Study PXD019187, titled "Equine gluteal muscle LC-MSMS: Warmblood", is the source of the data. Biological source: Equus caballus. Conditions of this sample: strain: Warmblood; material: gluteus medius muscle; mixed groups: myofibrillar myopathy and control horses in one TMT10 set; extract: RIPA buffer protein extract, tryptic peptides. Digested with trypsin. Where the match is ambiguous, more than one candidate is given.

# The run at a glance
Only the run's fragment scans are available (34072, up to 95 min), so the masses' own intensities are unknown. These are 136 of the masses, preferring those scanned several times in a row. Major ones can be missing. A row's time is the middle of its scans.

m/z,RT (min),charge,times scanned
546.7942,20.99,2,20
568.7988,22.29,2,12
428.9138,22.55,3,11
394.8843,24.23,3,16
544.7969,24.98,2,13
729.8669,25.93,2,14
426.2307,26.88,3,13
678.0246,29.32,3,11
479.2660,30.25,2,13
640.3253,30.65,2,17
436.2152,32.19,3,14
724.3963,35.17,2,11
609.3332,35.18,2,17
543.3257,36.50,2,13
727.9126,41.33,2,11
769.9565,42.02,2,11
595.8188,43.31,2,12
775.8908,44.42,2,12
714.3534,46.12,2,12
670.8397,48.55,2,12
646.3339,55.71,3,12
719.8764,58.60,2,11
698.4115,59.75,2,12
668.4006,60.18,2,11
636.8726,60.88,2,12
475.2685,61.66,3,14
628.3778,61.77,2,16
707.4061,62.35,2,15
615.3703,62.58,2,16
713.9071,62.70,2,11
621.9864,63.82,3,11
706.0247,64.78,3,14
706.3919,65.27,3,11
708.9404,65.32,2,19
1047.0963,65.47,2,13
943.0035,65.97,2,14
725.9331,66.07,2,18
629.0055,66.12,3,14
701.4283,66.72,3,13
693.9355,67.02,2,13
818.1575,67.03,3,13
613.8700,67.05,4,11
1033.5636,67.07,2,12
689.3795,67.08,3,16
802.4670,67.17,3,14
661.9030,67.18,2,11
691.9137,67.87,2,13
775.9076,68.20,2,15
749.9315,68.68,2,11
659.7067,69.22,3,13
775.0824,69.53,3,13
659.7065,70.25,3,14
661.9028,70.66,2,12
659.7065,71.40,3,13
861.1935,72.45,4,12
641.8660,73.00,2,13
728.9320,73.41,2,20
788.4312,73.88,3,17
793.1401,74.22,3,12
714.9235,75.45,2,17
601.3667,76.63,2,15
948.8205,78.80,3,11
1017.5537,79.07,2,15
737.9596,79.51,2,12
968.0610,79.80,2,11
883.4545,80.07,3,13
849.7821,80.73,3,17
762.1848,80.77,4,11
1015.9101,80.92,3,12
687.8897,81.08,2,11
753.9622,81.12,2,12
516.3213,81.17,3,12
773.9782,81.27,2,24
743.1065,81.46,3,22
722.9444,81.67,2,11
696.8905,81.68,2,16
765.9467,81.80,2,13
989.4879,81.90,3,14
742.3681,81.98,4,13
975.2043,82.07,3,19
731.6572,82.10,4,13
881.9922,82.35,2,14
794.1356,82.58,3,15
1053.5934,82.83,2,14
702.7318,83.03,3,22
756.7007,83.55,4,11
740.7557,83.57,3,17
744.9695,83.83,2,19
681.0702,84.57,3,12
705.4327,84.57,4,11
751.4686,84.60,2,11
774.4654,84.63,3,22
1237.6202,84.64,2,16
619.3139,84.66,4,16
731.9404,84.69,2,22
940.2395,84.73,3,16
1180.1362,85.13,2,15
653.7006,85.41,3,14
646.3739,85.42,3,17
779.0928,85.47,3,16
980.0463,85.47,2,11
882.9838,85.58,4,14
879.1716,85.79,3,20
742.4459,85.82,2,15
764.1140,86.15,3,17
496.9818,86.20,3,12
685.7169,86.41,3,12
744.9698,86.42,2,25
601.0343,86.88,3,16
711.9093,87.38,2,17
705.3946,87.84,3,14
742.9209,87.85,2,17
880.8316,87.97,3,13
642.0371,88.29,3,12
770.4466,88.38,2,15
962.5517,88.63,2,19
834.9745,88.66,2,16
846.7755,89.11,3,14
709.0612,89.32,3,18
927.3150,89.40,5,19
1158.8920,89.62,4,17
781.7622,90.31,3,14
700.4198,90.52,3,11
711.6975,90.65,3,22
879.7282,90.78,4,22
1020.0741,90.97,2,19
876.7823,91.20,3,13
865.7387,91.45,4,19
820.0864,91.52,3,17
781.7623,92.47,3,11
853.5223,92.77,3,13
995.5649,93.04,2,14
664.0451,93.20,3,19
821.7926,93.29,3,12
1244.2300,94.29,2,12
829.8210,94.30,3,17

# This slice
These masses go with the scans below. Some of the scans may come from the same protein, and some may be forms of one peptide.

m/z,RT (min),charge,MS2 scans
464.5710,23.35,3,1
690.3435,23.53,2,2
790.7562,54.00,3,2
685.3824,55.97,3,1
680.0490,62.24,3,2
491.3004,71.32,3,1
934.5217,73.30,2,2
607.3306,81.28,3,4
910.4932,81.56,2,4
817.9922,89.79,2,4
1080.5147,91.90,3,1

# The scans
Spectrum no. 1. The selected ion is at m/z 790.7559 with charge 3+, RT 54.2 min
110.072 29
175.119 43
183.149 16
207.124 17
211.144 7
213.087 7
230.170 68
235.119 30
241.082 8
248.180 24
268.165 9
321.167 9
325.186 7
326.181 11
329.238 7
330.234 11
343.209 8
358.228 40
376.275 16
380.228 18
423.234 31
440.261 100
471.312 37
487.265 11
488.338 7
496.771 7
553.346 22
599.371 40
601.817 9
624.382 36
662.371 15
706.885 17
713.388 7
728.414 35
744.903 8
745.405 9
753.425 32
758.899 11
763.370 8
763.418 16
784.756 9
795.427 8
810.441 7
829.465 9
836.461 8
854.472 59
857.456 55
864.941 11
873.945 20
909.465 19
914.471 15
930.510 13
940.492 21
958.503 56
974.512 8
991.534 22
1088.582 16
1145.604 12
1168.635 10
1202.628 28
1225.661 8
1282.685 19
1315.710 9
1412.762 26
Fragment assignments: 110.072 = H immonium, 175.119 = y1, 183.149 = internal PL-28, 207.124 = internal PH-28, 211.144 = internal PL, 230.170 = intact tag, 235.119 = internal PH, 268.165 = internal PLG, 325.186 = internal PLGG, 326.181 = y3-17, 330.234 = a1, 343.209 = y3, 358.228 = b1, 423.234 = y4-17, 440.261 = y4, 471.312 = b2, 487.265 = y9-18(2+), 553.346 = y5, 599.371 = b3, 601.817 = y12(2+), 624.382 = y6, 706.885 = y14(2+), 728.414 = b4, 753.425 = y7, 758.899 = b12(2+), 784.756 = precursor-18(3+), 829.465 = a5, 836.461 = y8-18, 854.472 = y8, 857.456 = b5, 864.941 = b14-18(2+), 873.945 = b14(2+), 909.465 = b15(2+), 930.510 = a6, 940.492 = b6-18, 958.503 = b6, 974.512 = y9-17, 991.534 = y9, 1088.582 = y10, 1145.604 = y11, 1168.635 = b8, 1202.628 = y12, 1225.661 = b9, 1282.685 = b10, 1315.710 = y13, 1412.762 = y14
Assignment: [TMT6plex]-QLQEETPLGGPHTEALPPAR
Estimated confidence: firm

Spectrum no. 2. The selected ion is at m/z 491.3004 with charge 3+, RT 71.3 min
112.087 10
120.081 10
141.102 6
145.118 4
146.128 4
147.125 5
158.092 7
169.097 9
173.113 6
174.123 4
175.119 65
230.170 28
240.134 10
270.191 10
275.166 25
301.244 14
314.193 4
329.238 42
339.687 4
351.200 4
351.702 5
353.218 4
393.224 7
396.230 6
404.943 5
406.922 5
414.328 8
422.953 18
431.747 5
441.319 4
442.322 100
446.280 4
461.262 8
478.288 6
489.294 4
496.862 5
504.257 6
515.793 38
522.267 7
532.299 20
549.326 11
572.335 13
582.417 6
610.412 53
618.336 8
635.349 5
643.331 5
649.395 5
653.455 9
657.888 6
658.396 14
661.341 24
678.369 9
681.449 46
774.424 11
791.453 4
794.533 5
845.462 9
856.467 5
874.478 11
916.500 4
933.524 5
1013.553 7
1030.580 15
Fragment assignments: 112.087 = R-17 immonium, 120.081 = F immonium, 141.102 = internal PA-28, 158.092 = y1-17, 169.097 = internal PA, 175.119 = y1, 230.170 = intact tag, 240.134 = internal PAA, 275.166 = y4(2+), 301.244 = a1, 314.193 = y2-17, 329.238 = b1, 339.687 = y5(2+), 353.218 = internal IPAA, 396.230 = y6(2+), 414.328 = a2, 431.747 = y7(2+), 442.322 = b2, 461.262 = y3-17, 478.288 = y3, 504.257 = internal EAFR, 515.793 = y9(2+), 532.299 = y4-17, 549.326 = y4, 572.335 = y10(2+), 582.417 = a4, 610.412 = b4, 649.395 = b10(2+), 653.455 = a5, 661.341 = y5-17, 678.369 = y5, 681.449 = b5, 774.424 = y6-17, 791.453 = y6, 794.533 = b6, 845.462 = y7-17, 916.500 = y8-17, 933.524 = y8, 1013.553 = y9-17, 1030.580 = y9
Assignment: [TMT6plex]-VIPAALEAFRR
Estimated confidence: firm

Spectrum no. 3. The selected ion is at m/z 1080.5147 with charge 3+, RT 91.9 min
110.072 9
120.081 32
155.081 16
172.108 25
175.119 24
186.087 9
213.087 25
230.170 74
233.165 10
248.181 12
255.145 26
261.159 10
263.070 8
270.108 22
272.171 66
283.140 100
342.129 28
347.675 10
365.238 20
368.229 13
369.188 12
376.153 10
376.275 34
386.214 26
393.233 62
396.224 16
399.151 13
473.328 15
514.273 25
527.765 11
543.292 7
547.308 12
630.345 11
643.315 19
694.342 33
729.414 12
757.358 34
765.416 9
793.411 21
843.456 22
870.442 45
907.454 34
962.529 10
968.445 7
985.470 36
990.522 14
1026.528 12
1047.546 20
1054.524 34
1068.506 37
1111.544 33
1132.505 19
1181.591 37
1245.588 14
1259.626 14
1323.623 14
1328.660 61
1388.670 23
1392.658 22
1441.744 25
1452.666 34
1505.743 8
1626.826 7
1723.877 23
Fragment assignments: 120.081 = F immonium, 155.081 = internal PG, 175.119 = y1, 186.087 = internal GQ, 213.087 = internal PD, 230.170 = intact tag, 233.165 = internal IF-28, 255.145 = y2-17, 261.159 = internal IF, 263.070 = internal M[Oxidation]D, 270.108 = internal GPD, 272.171 = y2, 283.140 = internal PGQ, 342.129 = internal PDE, 365.238 = a1, 369.188 = y3-17, 376.153 = internal LM[Oxidation]D, 386.214 = y3, 393.233 = b1, 396.224 = internal PGQI, 399.151 = internal GPDE, 514.273 = y4, 543.292 = internal PGQIF, 547.308 = b3, 630.345 = b4-64, 643.315 = y5, 694.342 = b4, 729.414 = b5-64, 757.358 = y6, 765.416 = a5, 793.411 = b5, 843.456 = b6-64, 870.442 = y7, 907.454 = b6, 968.445 = y8-17, 985.470 = y8, 990.522 = b7-64, 1026.528 = a7, 1047.546 = b8-64, 1054.524 = b7, 1068.506 = y9-64, 1111.544 = b8, 1132.505 = y9, 1181.591 = y10-64, 1245.588 = y10, 1259.626 = b10-64, 1323.623 = b10, 1328.660 = y11-64, 1388.670 = b11-64, 1392.658 = y11, 1441.744 = y12-64, 1452.666 = b11, 1505.743 = y12, 1626.826 = y14-64, 1723.877 = y15-64
Assignment: [TMT6plex]-YPGM[Oxidation]VNFGPDEPGQIFLM[Oxidation]DLNEQNPR
Estimated confidence: firm

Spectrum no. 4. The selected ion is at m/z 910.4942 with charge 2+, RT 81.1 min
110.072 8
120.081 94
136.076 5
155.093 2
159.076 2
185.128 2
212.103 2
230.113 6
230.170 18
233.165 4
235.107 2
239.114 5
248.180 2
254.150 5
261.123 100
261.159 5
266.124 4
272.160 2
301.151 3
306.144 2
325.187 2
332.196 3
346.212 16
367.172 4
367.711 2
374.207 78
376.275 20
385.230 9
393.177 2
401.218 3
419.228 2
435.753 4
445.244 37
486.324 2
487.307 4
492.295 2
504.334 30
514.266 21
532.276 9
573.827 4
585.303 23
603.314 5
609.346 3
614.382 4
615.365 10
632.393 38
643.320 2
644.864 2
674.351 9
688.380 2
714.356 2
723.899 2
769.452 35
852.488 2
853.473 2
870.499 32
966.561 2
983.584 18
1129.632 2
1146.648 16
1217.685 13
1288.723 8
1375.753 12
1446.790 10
Fragment assignments: 110.072 = H immonium, 120.081 = F immonium, 136.076 = Y immonium, 159.076 = internal AS, 185.128 = internal LA, 212.103 = internal ASA-18, 230.113 = internal ASA, 230.170 = intact tag, 233.165 = internal FL-28, 235.107 = internal AY, 239.114 = internal TH, 254.150 = internal LAS-18, 261.123 = b2, 261.159 = internal FL, 266.124 = internal HQ, 272.160 = internal LAS, 301.151 = internal ASAA, 306.144 = internal AAY, 332.196 = internal FLA, 346.212 = a3, 367.172 = internal THQ, 374.207 = b3, 376.275 = y1, 393.177 = internal SAAY, 419.228 = internal FLAS, 445.244 = b4, 486.324 = y2-18, 487.307 = y2-17, 504.334 = y2, 514.266 = b5-18, 532.276 = b5, 573.827 = y7(2+), 585.303 = b6-18, 603.314 = b6, 609.346 = y8(2+), 614.382 = y3-18, 615.365 = y3-17, 632.393 = y3, 644.864 = y9(2+), 674.351 = b7, 688.380 = y10(2+), 714.356 = b13-17(2+), 723.899 = y11(2+), 769.452 = y4, 852.488 = y5-18, 853.473 = y5-17, 870.499 = y5, 966.561 = y6-17, 983.584 = y6, 1146.648 = y7, 1217.685 = y8, 1288.723 = y9, 1375.753 = y10, 1446.790 = y11
Assignment: [Acetyl]-AFLASAAYLTHQQK[TMT6plex]
Estimated confidence: firm

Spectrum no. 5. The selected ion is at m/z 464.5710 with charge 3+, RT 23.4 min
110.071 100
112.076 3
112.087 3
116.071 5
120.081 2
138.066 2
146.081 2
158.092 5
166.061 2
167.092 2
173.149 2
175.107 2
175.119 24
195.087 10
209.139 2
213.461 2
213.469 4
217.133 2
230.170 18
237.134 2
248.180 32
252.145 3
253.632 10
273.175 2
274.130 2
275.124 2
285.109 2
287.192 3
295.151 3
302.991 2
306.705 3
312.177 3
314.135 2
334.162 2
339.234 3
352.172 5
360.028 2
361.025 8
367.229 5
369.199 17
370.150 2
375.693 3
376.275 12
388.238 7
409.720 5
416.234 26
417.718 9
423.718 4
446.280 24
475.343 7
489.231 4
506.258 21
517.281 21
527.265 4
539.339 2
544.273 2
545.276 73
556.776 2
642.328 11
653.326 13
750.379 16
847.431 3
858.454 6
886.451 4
Fragment assignments: 110.071 = H immonium, 112.087 = R-17 immonium, 120.081 = F immonium, 158.092 = y1-17, 167.092 = internal HG-28, 175.119 = y1, 195.087 = internal HG, 230.170 = intact tag, 253.632 = y4(2+), 287.192 = b1, 295.151 = y2-17, 312.177 = y2, 352.172 = y3-17, 369.199 = y3, 375.693 = y6(2+), 388.238 = a2, 416.234 = b2, 489.231 = y4-17, 506.258 = y4, 517.281 = a3, 527.265 = b3-18, 545.276 = b3, 642.328 = b4, 653.326 = y5, 750.379 = y6, 847.431 = y7, 858.454 = a6, 886.451 = b6
Assignment: [TMT6plex]-GEEPPFHGHR
Estimated confidence: firm

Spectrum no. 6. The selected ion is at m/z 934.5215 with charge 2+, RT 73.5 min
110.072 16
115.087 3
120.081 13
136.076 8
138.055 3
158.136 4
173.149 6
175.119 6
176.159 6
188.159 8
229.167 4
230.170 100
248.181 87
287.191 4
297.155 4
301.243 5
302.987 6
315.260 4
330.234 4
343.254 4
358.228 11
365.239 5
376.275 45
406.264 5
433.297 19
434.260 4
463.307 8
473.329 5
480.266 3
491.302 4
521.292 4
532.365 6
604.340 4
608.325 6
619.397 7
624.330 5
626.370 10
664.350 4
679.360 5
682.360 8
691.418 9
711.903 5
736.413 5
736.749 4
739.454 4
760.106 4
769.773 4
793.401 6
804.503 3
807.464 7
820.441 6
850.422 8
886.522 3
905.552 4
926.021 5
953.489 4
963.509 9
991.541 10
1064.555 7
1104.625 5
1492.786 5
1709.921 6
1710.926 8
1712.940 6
Fragment assignments: 120.081 = F immonium, 230.170 = intact tag, 287.191 = b1, 376.275 = y1, 406.264 = a2, 434.260 = b2, 491.302 = y2, 521.292 = b3, 608.325 = b4, 679.360 = b5, 691.418 = y4, 793.401 = b6, 804.503 = y5, 850.422 = b7, 905.552 = y6, 926.021 = precursor-17(2+), 963.509 = b8, 1064.555 = b9, 1492.786 = b13
Assignment: [TMT6plex]-GFSSANGITISLDK[TMT6plex]
Estimated confidence: firm

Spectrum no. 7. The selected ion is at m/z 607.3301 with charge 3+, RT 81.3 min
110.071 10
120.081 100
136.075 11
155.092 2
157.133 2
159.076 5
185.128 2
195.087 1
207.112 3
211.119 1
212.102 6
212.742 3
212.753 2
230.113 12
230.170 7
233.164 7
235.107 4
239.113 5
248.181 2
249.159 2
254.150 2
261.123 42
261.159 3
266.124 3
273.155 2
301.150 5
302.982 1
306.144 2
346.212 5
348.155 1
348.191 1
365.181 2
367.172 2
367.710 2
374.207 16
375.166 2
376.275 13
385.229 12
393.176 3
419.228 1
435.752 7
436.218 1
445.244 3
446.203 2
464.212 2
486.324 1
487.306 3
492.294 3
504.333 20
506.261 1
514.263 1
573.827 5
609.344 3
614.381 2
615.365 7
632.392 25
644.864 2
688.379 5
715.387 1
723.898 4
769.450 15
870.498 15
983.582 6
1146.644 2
The same neutral mass as scan 4, in a different charge state and at about the same time. Recurring here: that scan's y5, y6, y7, y7(2+), y8(2+), y9(2+), y10(2+) and y11(2+).
Fragment assignments: 110.071 = H immonium, 120.081 = F immonium, 136.075 = Y immonium, 157.133 = internal LA-28, 159.076 = internal AS, 185.128 = internal LA, 207.112 = internal AY-28, 211.119 = internal TH-28, 212.102 = internal ASA-18, 230.113 = internal ASA, 230.170 = intact tag, 233.164 = internal FL-28, 235.107 = internal AY, 239.113 = internal TH, 261.123 = b2, 261.159 = internal FL, 266.124 = internal HQ, 301.150 = internal ASAA, 306.144 = internal AAY, 346.212 = a3, 348.191 = internal AYL, 367.172 = internal THQ, 374.207 = b3, 376.275 = y1, 385.229 = y4(2+), 393.176 = internal SAAY, 419.228 = internal FLAS, 435.752 = y5(2+), 445.244 = b4, 486.324 = y2-18, 487.306 = y2-17, 492.294 = y6(2+), 504.333 = y2, 514.263 = b5-18, 573.827 = y7(2+), 609.344 = y8(2+), 614.381 = y3-18, 615.365 = y3-17, 632.392 = y3, 644.864 = y9(2+), 688.379 = y10(2+), 715.387 = y11-17(2+), 723.898 = y11(2+), 769.450 = y4, 870.498 = y5, 983.582 = y6, 1146.644 = y7
Assignment: [Acetyl]-AFLASAAYLTHQQK[TMT6plex]
Estimated confidence: firm

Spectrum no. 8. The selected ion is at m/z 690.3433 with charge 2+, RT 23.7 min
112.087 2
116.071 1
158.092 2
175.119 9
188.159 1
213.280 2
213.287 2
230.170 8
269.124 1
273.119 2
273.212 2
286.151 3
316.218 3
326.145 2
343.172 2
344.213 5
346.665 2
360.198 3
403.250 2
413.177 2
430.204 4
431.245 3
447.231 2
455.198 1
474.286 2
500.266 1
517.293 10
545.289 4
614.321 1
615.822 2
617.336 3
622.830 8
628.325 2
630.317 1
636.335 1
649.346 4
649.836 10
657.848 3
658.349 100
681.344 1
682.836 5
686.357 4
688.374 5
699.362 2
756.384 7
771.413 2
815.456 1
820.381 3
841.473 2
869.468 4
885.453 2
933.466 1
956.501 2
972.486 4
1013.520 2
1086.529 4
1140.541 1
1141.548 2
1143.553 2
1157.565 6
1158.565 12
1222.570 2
Fragment assignments: 112.087 = R-17 immonium, 158.092 = y1-17, 175.119 = y1, 230.170 = intact tag, 273.119 = internal SGQ, 286.151 = y2-17, 316.218 = a1, 343.172 = y3-17, 344.213 = b1, 360.198 = y3, 403.250 = a2, 430.204 = y4-17, 431.245 = b2, 447.231 = y4, 517.293 = a3, 545.289 = b3, 617.336 = y6, 628.325 = b4-64, 658.349 = precursor-64(2+), 681.344 = precursor-18(2+), 688.374 = y7, 699.362 = b5-64, 756.384 = b6-64, 771.413 = y8-64, 820.381 = b6, 869.468 = b7-64, 885.453 = y9-64, 933.466 = b7, 956.501 = b8-64, 972.486 = y10-64, 1013.520 = b9-64
Assignment: [TMT6plex]-NSNM[Oxidation]AGISGQR
Estimated confidence: firm

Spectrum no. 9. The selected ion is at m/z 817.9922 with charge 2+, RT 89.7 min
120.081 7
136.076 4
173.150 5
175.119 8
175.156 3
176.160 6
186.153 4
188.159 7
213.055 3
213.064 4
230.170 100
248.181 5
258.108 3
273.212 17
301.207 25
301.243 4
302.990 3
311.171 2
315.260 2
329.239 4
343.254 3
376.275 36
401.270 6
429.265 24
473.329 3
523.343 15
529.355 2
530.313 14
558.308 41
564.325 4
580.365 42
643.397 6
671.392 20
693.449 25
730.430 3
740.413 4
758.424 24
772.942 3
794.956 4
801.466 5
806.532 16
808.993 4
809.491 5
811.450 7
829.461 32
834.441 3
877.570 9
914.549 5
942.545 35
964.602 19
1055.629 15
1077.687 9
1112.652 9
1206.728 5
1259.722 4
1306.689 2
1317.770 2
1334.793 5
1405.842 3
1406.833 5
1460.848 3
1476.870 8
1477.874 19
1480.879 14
Fragment assignments: 120.081 = F immonium, 230.170 = intact tag, 258.108 = internal QE, 273.212 = a1, 301.207 = b1, 376.275 = y1, 401.270 = a2, 429.265 = b2, 523.343 = y2, 530.313 = a3, 558.308 = b3, 580.365 = y3, 643.397 = a4, 671.392 = b4, 693.449 = y4, 730.430 = a5, 740.413 = b5-18, 758.424 = b5, 801.466 = a6, 806.532 = y5, 808.993 = precursor-18(2+), 809.491 = precursor-17(2+), 811.450 = b6-18, 829.461 = b6, 877.570 = y6, 914.549 = a7, 942.545 = b7, 964.602 = y7, 1055.629 = b8, 1077.687 = y8, 1112.652 = b9, 1206.728 = y9, 1259.722 = b10, 1317.770 = y10-17, 1334.793 = y10
Assignment: [TMT6plex]-AQELSALLGFK[TMT6plex]
Estimated confidence: firm

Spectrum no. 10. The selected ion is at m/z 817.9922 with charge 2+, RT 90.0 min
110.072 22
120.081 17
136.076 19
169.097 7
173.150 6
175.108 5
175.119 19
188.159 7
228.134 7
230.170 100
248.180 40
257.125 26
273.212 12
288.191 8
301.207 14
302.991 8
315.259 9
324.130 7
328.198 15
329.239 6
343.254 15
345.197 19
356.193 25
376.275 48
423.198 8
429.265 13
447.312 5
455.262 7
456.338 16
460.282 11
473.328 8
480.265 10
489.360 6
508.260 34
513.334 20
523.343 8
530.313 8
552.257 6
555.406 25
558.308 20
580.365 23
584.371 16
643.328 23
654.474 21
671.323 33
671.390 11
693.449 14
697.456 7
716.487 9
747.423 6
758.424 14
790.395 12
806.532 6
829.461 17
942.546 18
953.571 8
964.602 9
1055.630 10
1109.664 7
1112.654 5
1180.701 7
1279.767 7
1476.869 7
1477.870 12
Same precursor as scan 9 and at about the same time. Shared peaks include that scan's b8, b9, y1, y2, y3, y4, y5 and y7.
Fragment assignments: 120.081 = F immonium, 230.170 = intact tag, 273.212 = a1, 301.207 = b1, 376.275 = y1, 429.265 = b2, 523.343 = y2, 530.313 = a3, 558.308 = b3, 580.365 = y3, 671.390 = b4, 693.449 = y4, 758.424 = b5, 806.532 = y5, 829.461 = b6, 942.546 = b7, 964.602 = y7, 1055.630 = b8, 1112.654 = b9
Assignment: [TMT6plex]-AQELSALLGFK[TMT6plex]
Estimated confidence: firm

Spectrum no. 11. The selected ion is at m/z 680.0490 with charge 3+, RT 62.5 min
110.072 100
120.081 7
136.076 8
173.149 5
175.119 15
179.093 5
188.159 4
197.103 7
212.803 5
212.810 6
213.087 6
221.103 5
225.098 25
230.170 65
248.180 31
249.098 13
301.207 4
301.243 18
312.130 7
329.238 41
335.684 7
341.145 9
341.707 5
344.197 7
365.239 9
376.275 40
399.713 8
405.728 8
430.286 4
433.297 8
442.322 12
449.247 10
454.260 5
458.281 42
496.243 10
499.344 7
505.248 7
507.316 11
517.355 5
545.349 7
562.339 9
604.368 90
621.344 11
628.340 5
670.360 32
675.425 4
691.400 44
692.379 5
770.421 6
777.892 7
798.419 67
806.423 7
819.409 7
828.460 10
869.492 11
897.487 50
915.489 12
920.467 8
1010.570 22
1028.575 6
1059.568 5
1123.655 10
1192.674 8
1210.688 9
Fragment assignments: 110.072 = H immonium, 197.103 = internal SH-28, 213.087 = internal PD, 225.098 = internal SH, 230.170 = intact tag, 301.243 = a1, 312.130 = internal SHS, 329.238 = b1, 341.145 = internal PDQ, 376.275 = y1, 405.728 = y5-18(2+), 430.286 = a2, 449.247 = y6-18(2+), 458.281 = b2, 507.316 = y2, 604.368 = y3, 670.360 = b4, 691.400 = y4, 770.421 = a5, 798.419 = b5, 828.460 = y5, 869.492 = a6, 897.487 = b6, 915.489 = y6, 1010.570 = b7, 1028.575 = y7, 1123.655 = b8, 1192.674 = b9-18, 1210.688 = b9
Assignment: [TMT6plex]-VEPDQVILSHSPMK[TMT6plex]
Estimated confidence: firm

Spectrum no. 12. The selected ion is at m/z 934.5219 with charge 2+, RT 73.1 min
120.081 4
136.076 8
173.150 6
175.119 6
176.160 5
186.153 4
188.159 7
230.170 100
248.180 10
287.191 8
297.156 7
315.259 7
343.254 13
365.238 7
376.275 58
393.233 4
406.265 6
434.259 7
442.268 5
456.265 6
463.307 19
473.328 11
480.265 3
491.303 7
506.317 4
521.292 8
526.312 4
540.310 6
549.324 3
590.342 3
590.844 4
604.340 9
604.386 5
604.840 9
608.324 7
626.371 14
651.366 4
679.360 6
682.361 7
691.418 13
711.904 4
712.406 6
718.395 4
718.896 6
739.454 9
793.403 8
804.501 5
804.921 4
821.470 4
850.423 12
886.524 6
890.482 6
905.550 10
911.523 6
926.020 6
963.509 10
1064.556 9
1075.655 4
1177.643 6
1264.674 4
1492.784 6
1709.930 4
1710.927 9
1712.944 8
Same precursor as scan 6 and at about the same time. The peaks in common include that scan's b8, b9, b13, y1, y2, y4, y5 and y6.
Fragment assignments: 120.081 = F immonium, 230.170 = intact tag, 287.191 = b1, 376.275 = y1, 406.265 = a2, 434.259 = b2, 491.303 = y2, 521.292 = b3, 604.386 = y3, 608.324 = b4, 651.366 = a5, 679.360 = b5, 691.418 = y4, 793.403 = b6, 804.501 = y5, 850.423 = b7, 905.550 = y6, 926.020 = precursor-17(2+), 963.509 = b8, 1064.556 = b9, 1075.655 = y8, 1177.643 = b10, 1264.674 = b11, 1492.784 = b13
Assignment: [TMT6plex]-GFSSANGITISLDK[TMT6plex]
Estimated confidence: firm

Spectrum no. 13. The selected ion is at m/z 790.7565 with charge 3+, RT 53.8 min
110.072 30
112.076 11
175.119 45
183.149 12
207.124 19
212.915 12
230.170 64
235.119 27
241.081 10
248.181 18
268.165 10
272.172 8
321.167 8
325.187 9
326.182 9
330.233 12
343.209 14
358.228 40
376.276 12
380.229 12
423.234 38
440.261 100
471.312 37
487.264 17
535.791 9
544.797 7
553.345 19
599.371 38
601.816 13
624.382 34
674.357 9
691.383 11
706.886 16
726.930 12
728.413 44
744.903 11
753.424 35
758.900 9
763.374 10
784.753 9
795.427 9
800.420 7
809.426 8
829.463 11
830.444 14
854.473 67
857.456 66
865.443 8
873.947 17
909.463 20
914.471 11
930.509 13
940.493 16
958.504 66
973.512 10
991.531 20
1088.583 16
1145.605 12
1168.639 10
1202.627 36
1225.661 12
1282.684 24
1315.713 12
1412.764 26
Same precursor as scan 1 and at about the same time. Shared peaks include scan 1's y9, y10, y11, y12, y12(2+), y13, y14 and y14(2+).
Fragment assignments: 110.072 = H immonium, 175.119 = y1, 207.124 = internal PH-28, 230.170 = intact tag, 235.119 = internal PH, 268.165 = internal PLG, 325.187 = internal PLGG, 326.182 = y3-17, 330.233 = a1, 343.209 = y3, 358.228 = b1, 423.234 = y4-17, 440.261 = y4, 471.312 = b2, 487.264 = y9-18(2+), 535.791 = y10-18(2+), 544.797 = y10(2+), 553.345 = y5, 599.371 = b3, 601.816 = y12(2+), 624.382 = y6, 706.886 = y14(2+), 728.413 = b4, 753.424 = y7, 758.900 = b12(2+), 784.753 = precursor-18(3+), 800.420 = b13-18(2+), 809.426 = b13(2+), 829.463 = a5, 854.473 = y8, 857.456 = b5, 873.947 = b14(2+), 909.463 = b15(2+), 930.509 = a6, 940.493 = b6-18, 958.504 = b6, 973.512 = y9-18, 991.531 = y9, 1088.583 = y10, 1145.605 = y11, 1168.639 = b8, 1202.627 = y12, 1225.661 = b9, 1282.684 = b10, 1315.713 = y13, 1412.764 = y14
Assignment: [TMT6plex]-QLQEETPLGGPHTEALPPAR
Estimated confidence: firm

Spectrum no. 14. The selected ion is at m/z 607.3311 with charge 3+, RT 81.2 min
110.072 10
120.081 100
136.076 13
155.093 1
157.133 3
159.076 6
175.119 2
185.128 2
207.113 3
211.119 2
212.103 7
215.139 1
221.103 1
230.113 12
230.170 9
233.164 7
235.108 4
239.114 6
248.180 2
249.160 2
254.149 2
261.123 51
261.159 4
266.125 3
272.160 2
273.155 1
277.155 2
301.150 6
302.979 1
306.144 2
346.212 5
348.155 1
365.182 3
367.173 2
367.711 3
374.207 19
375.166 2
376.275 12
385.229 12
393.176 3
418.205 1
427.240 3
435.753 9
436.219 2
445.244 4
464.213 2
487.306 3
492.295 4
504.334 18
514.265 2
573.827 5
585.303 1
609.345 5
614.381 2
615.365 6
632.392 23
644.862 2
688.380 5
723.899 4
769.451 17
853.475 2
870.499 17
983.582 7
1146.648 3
Same neutral mass as scan 4, in a different charge state and at about the same time. The peaks in common include scan 4's y5, y6, y7, y7(2+), y8(2+), y9(2+), y10(2+) and y11(2+).
Fragment assignments: 110.072 = H immonium, 120.081 = F immonium, 136.076 = Y immonium, 157.133 = internal LA-28, 159.076 = internal AS, 185.128 = internal LA, 207.113 = internal AY-28, 211.119 = internal TH-28, 212.103 = internal ASA-18, 215.139 = internal LT, 221.103 = internal TH-18, 230.113 = internal ASA, 230.170 = intact tag, 233.164 = internal FL-28, 235.108 = internal AY, 239.114 = internal TH, 249.160 = internal YL-28, 254.149 = internal LAS-18, 261.123 = b2, 261.159 = internal FL, 266.125 = internal HQ, 272.160 = internal LAS, 277.155 = internal YL, 301.150 = internal ASAA, 306.144 = internal AAY, 346.212 = a3, 367.173 = internal THQ, 374.207 = b3, 376.275 = y1, 385.229 = y4(2+), 393.176 = internal SAAY, 435.753 = y5(2+), 445.244 = b4, 487.306 = y2-17, 492.295 = y6(2+), 504.334 = y2, 514.265 = b5-18, 573.827 = y7(2+), 585.303 = b6-18, 609.345 = y8(2+), 614.381 = y3-18, 615.365 = y3-17, 632.392 = y3, 644.862 = y9(2+), 688.380 = y10(2+), 723.899 = y11(2+), 769.451 = y4, 853.475 = y5-17, 870.499 = y5, 983.582 = y6, 1146.648 = y7
Assignment: [Acetyl]-AFLASAAYLTHQQK[TMT6plex]
Estimated confidence: firm

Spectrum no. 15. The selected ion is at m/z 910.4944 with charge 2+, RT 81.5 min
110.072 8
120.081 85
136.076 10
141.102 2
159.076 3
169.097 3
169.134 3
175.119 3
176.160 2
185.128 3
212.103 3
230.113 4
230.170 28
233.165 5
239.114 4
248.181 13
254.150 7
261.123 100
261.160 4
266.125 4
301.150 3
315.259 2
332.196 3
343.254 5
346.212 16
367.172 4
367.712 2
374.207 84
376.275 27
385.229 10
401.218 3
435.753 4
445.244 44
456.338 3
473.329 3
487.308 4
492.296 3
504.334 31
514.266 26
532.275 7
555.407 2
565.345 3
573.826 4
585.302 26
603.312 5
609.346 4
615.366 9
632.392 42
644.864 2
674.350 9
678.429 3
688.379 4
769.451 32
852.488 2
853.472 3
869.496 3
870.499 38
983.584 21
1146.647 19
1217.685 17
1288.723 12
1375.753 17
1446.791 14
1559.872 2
The same precursor as scan 4 and at about the same time. The peaks in common include scan 4's y7(2+), y8, y8(2+), y9, y9(2+), y10, y10(2+) and y11.
Fragment assignments: 110.072 = H immonium, 120.081 = F immonium, 136.076 = Y immonium, 159.076 = internal AS, 185.128 = internal LA, 212.103 = internal ASA-18, 230.113 = internal ASA, 230.170 = intact tag, 233.165 = internal FL-28, 239.114 = internal TH, 261.123 = b2, 261.160 = internal FL, 266.125 = internal HQ, 301.150 = internal ASAA, 332.196 = internal FLA, 346.212 = a3, 367.172 = internal THQ, 374.207 = b3, 376.275 = y1, 445.244 = b4, 487.308 = y2-17, 504.334 = y2, 514.266 = b5-18, 532.275 = b5, 573.826 = y7(2+), 585.302 = b6-18, 603.312 = b6, 609.346 = y8(2+), 615.366 = y3-17, 632.392 = y3, 644.864 = y9(2+), 674.350 = b7, 688.379 = y10(2+), 769.451 = y4, 852.488 = y5-18, 853.472 = y5-17, 870.499 = y5, 983.584 = y6, 1146.647 = y7, 1217.685 = y8, 1288.723 = y9, 1375.753 = y10, 1446.791 = y11, 1559.872 = y12
Assignment: [Acetyl]-AFLASAAYLTHQQK[TMT6plex]
Estimated confidence: firm

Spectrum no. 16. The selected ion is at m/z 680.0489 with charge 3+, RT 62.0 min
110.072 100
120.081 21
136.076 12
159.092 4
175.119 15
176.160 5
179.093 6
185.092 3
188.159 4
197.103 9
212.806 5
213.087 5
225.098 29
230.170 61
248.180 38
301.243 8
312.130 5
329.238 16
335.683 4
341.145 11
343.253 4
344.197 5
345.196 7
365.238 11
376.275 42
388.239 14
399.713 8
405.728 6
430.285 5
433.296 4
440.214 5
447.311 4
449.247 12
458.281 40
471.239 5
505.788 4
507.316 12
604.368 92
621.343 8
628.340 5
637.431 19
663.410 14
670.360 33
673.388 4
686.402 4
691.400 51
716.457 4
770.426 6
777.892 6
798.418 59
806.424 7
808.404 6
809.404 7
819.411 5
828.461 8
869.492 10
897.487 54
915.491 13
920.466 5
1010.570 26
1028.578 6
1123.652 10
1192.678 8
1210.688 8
Same precursor as scan 11 and at about the same time. Recurring here: scan 11's b9, y1, y2, y3, y4, y5, y6 and y7.
Fragment assignments: 110.072 = H immonium, 185.092 = internal SP, 197.103 = internal SH-28, 213.087 = internal PD, 225.098 = internal SH, 230.170 = intact tag, 301.243 = a1, 312.130 = internal SHS, 329.238 = b1, 341.145 = internal PDQ, 376.275 = y1, 405.728 = y5-18(2+), 430.285 = a2, 440.214 = internal PDQV, 449.247 = y6-18(2+), 458.281 = b2, 505.788 = y7-18(2+), 507.316 = y2, 604.368 = y3, 670.360 = b4, 673.388 = y4-18, 691.400 = y4, 770.426 = a5, 798.418 = b5, 828.461 = y5, 869.492 = a6, 897.487 = b6, 915.491 = y6, 1010.570 = b7, 1028.578 = y7, 1123.652 = b8, 1192.678 = b9-18, 1210.688 = b9
Assignment: [TMT6plex]-VEPDQVILSHSPMK[TMT6plex]
Estimated confidence: firm

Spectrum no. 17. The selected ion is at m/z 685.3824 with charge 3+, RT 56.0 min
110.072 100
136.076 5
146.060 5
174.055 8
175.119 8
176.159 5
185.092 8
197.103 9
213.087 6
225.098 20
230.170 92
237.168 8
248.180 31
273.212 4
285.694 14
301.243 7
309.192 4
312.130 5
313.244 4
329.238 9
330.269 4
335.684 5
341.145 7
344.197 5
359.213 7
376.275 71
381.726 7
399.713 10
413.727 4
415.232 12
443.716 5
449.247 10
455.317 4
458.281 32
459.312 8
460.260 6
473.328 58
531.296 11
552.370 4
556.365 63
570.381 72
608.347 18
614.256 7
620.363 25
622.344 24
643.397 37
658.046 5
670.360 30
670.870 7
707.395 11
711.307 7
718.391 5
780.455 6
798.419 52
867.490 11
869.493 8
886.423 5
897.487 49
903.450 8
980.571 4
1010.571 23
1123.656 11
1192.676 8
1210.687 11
Compared with scan 11, this peptide measures about 16.00 Da heavier. The peaks in common include that scan's b2, b4, b5, b6, b7, b8, b9 and y1. Moved by the same mass: scan 11's y3 to 620.363, y4 to 707.395.
Fragment assignments: 110.072 = H immonium, 230.170 = intact tag, 301.243 = a1, 312.130 = internal SHS, 329.238 = b1, 341.145 = internal PDQ, 376.275 = y1, 413.727 = y5-18(2+), 458.281 = b2, 459.312 = y2-64, 556.365 = y3-64, 620.363 = y3, 643.397 = y4-64, 670.360 = b4, 707.395 = y4, 780.455 = y5-64, 798.419 = b5, 867.490 = y6-64, 869.493 = a6, 897.487 = b6, 980.571 = y7-64, 1010.571 = b7, 1123.656 = b8, 1192.676 = b9-18, 1210.687 = b9
Assignment: [TMT6plex]-VEPDQVILSHSPM[Oxidation]K[TMT6plex]
Estimated confidence: fair
Close rivals: [TMT6plex]-VEPDQVILSHSM[Oxidation]PK[TMT6plex] (speculative)

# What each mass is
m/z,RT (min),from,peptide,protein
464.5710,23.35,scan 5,[TMT6plex]-GEEPPFHGHR,HDHD5
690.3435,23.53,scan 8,[TMT6plex]-NSNM[Oxidation]AGISGQR,SERPIND1
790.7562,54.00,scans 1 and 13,[TMT6plex]-QLQEETPLGGPHTEALPPAR,NDUFB9
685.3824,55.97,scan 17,[TMT6plex]-VEPDQVILSHSPM[Oxidation]K[TMT6plex] (uncertain),"HDHD5, if the peptide is right"
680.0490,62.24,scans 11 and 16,[TMT6plex]-VEPDQVILSHSPMK[TMT6plex],HDHD5
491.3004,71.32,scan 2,[TMT6plex]-VIPAALEAFRR,HDHD5
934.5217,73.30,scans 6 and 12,[TMT6plex]-GFSSANGITISLDK[TMT6plex],PON3
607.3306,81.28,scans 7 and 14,[Acetyl]-AFLASAAYLTHQQK[TMT6plex],NDUFB9
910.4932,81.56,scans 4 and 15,[Acetyl]-AFLASAAYLTHQQK[TMT6plex],NDUFB9
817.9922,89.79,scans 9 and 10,[TMT6plex]-AQELSALLGFK[TMT6plex],HDHD5
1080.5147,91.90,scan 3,[TMT6plex]-YPGM[Oxidation]VNFGPDEPGQIFLM[Oxidation]DLNEQNPR,PON3

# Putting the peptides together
- Scans 1, 4, 7, 13, 14 and 15: 2 peptides of NADH dehydrogenase [ubiquinone] 1 beta subcomplex subunit 9 (NDUFB9, F7CIH7). These scans cover residues 2-15 and 139-158 of its 179 residues.
- Scans 2, 5, 9, 10, 11 and 16: 4 peptides of Haloacid dehalogenase-like hydrolase domain-containing 5 (HDHD5, A0A5F5PVW1). These scans cover residues 81-91, 118-142 and 398-407 of its 440 residues. Scan 17 may belong here too.
- Scans 3, 6 and 12: 2 peptides of Paraoxonase (PON3, A0A9L0RNJ9). These scans cover residues 71-96 and 218-231 of its 354 residues.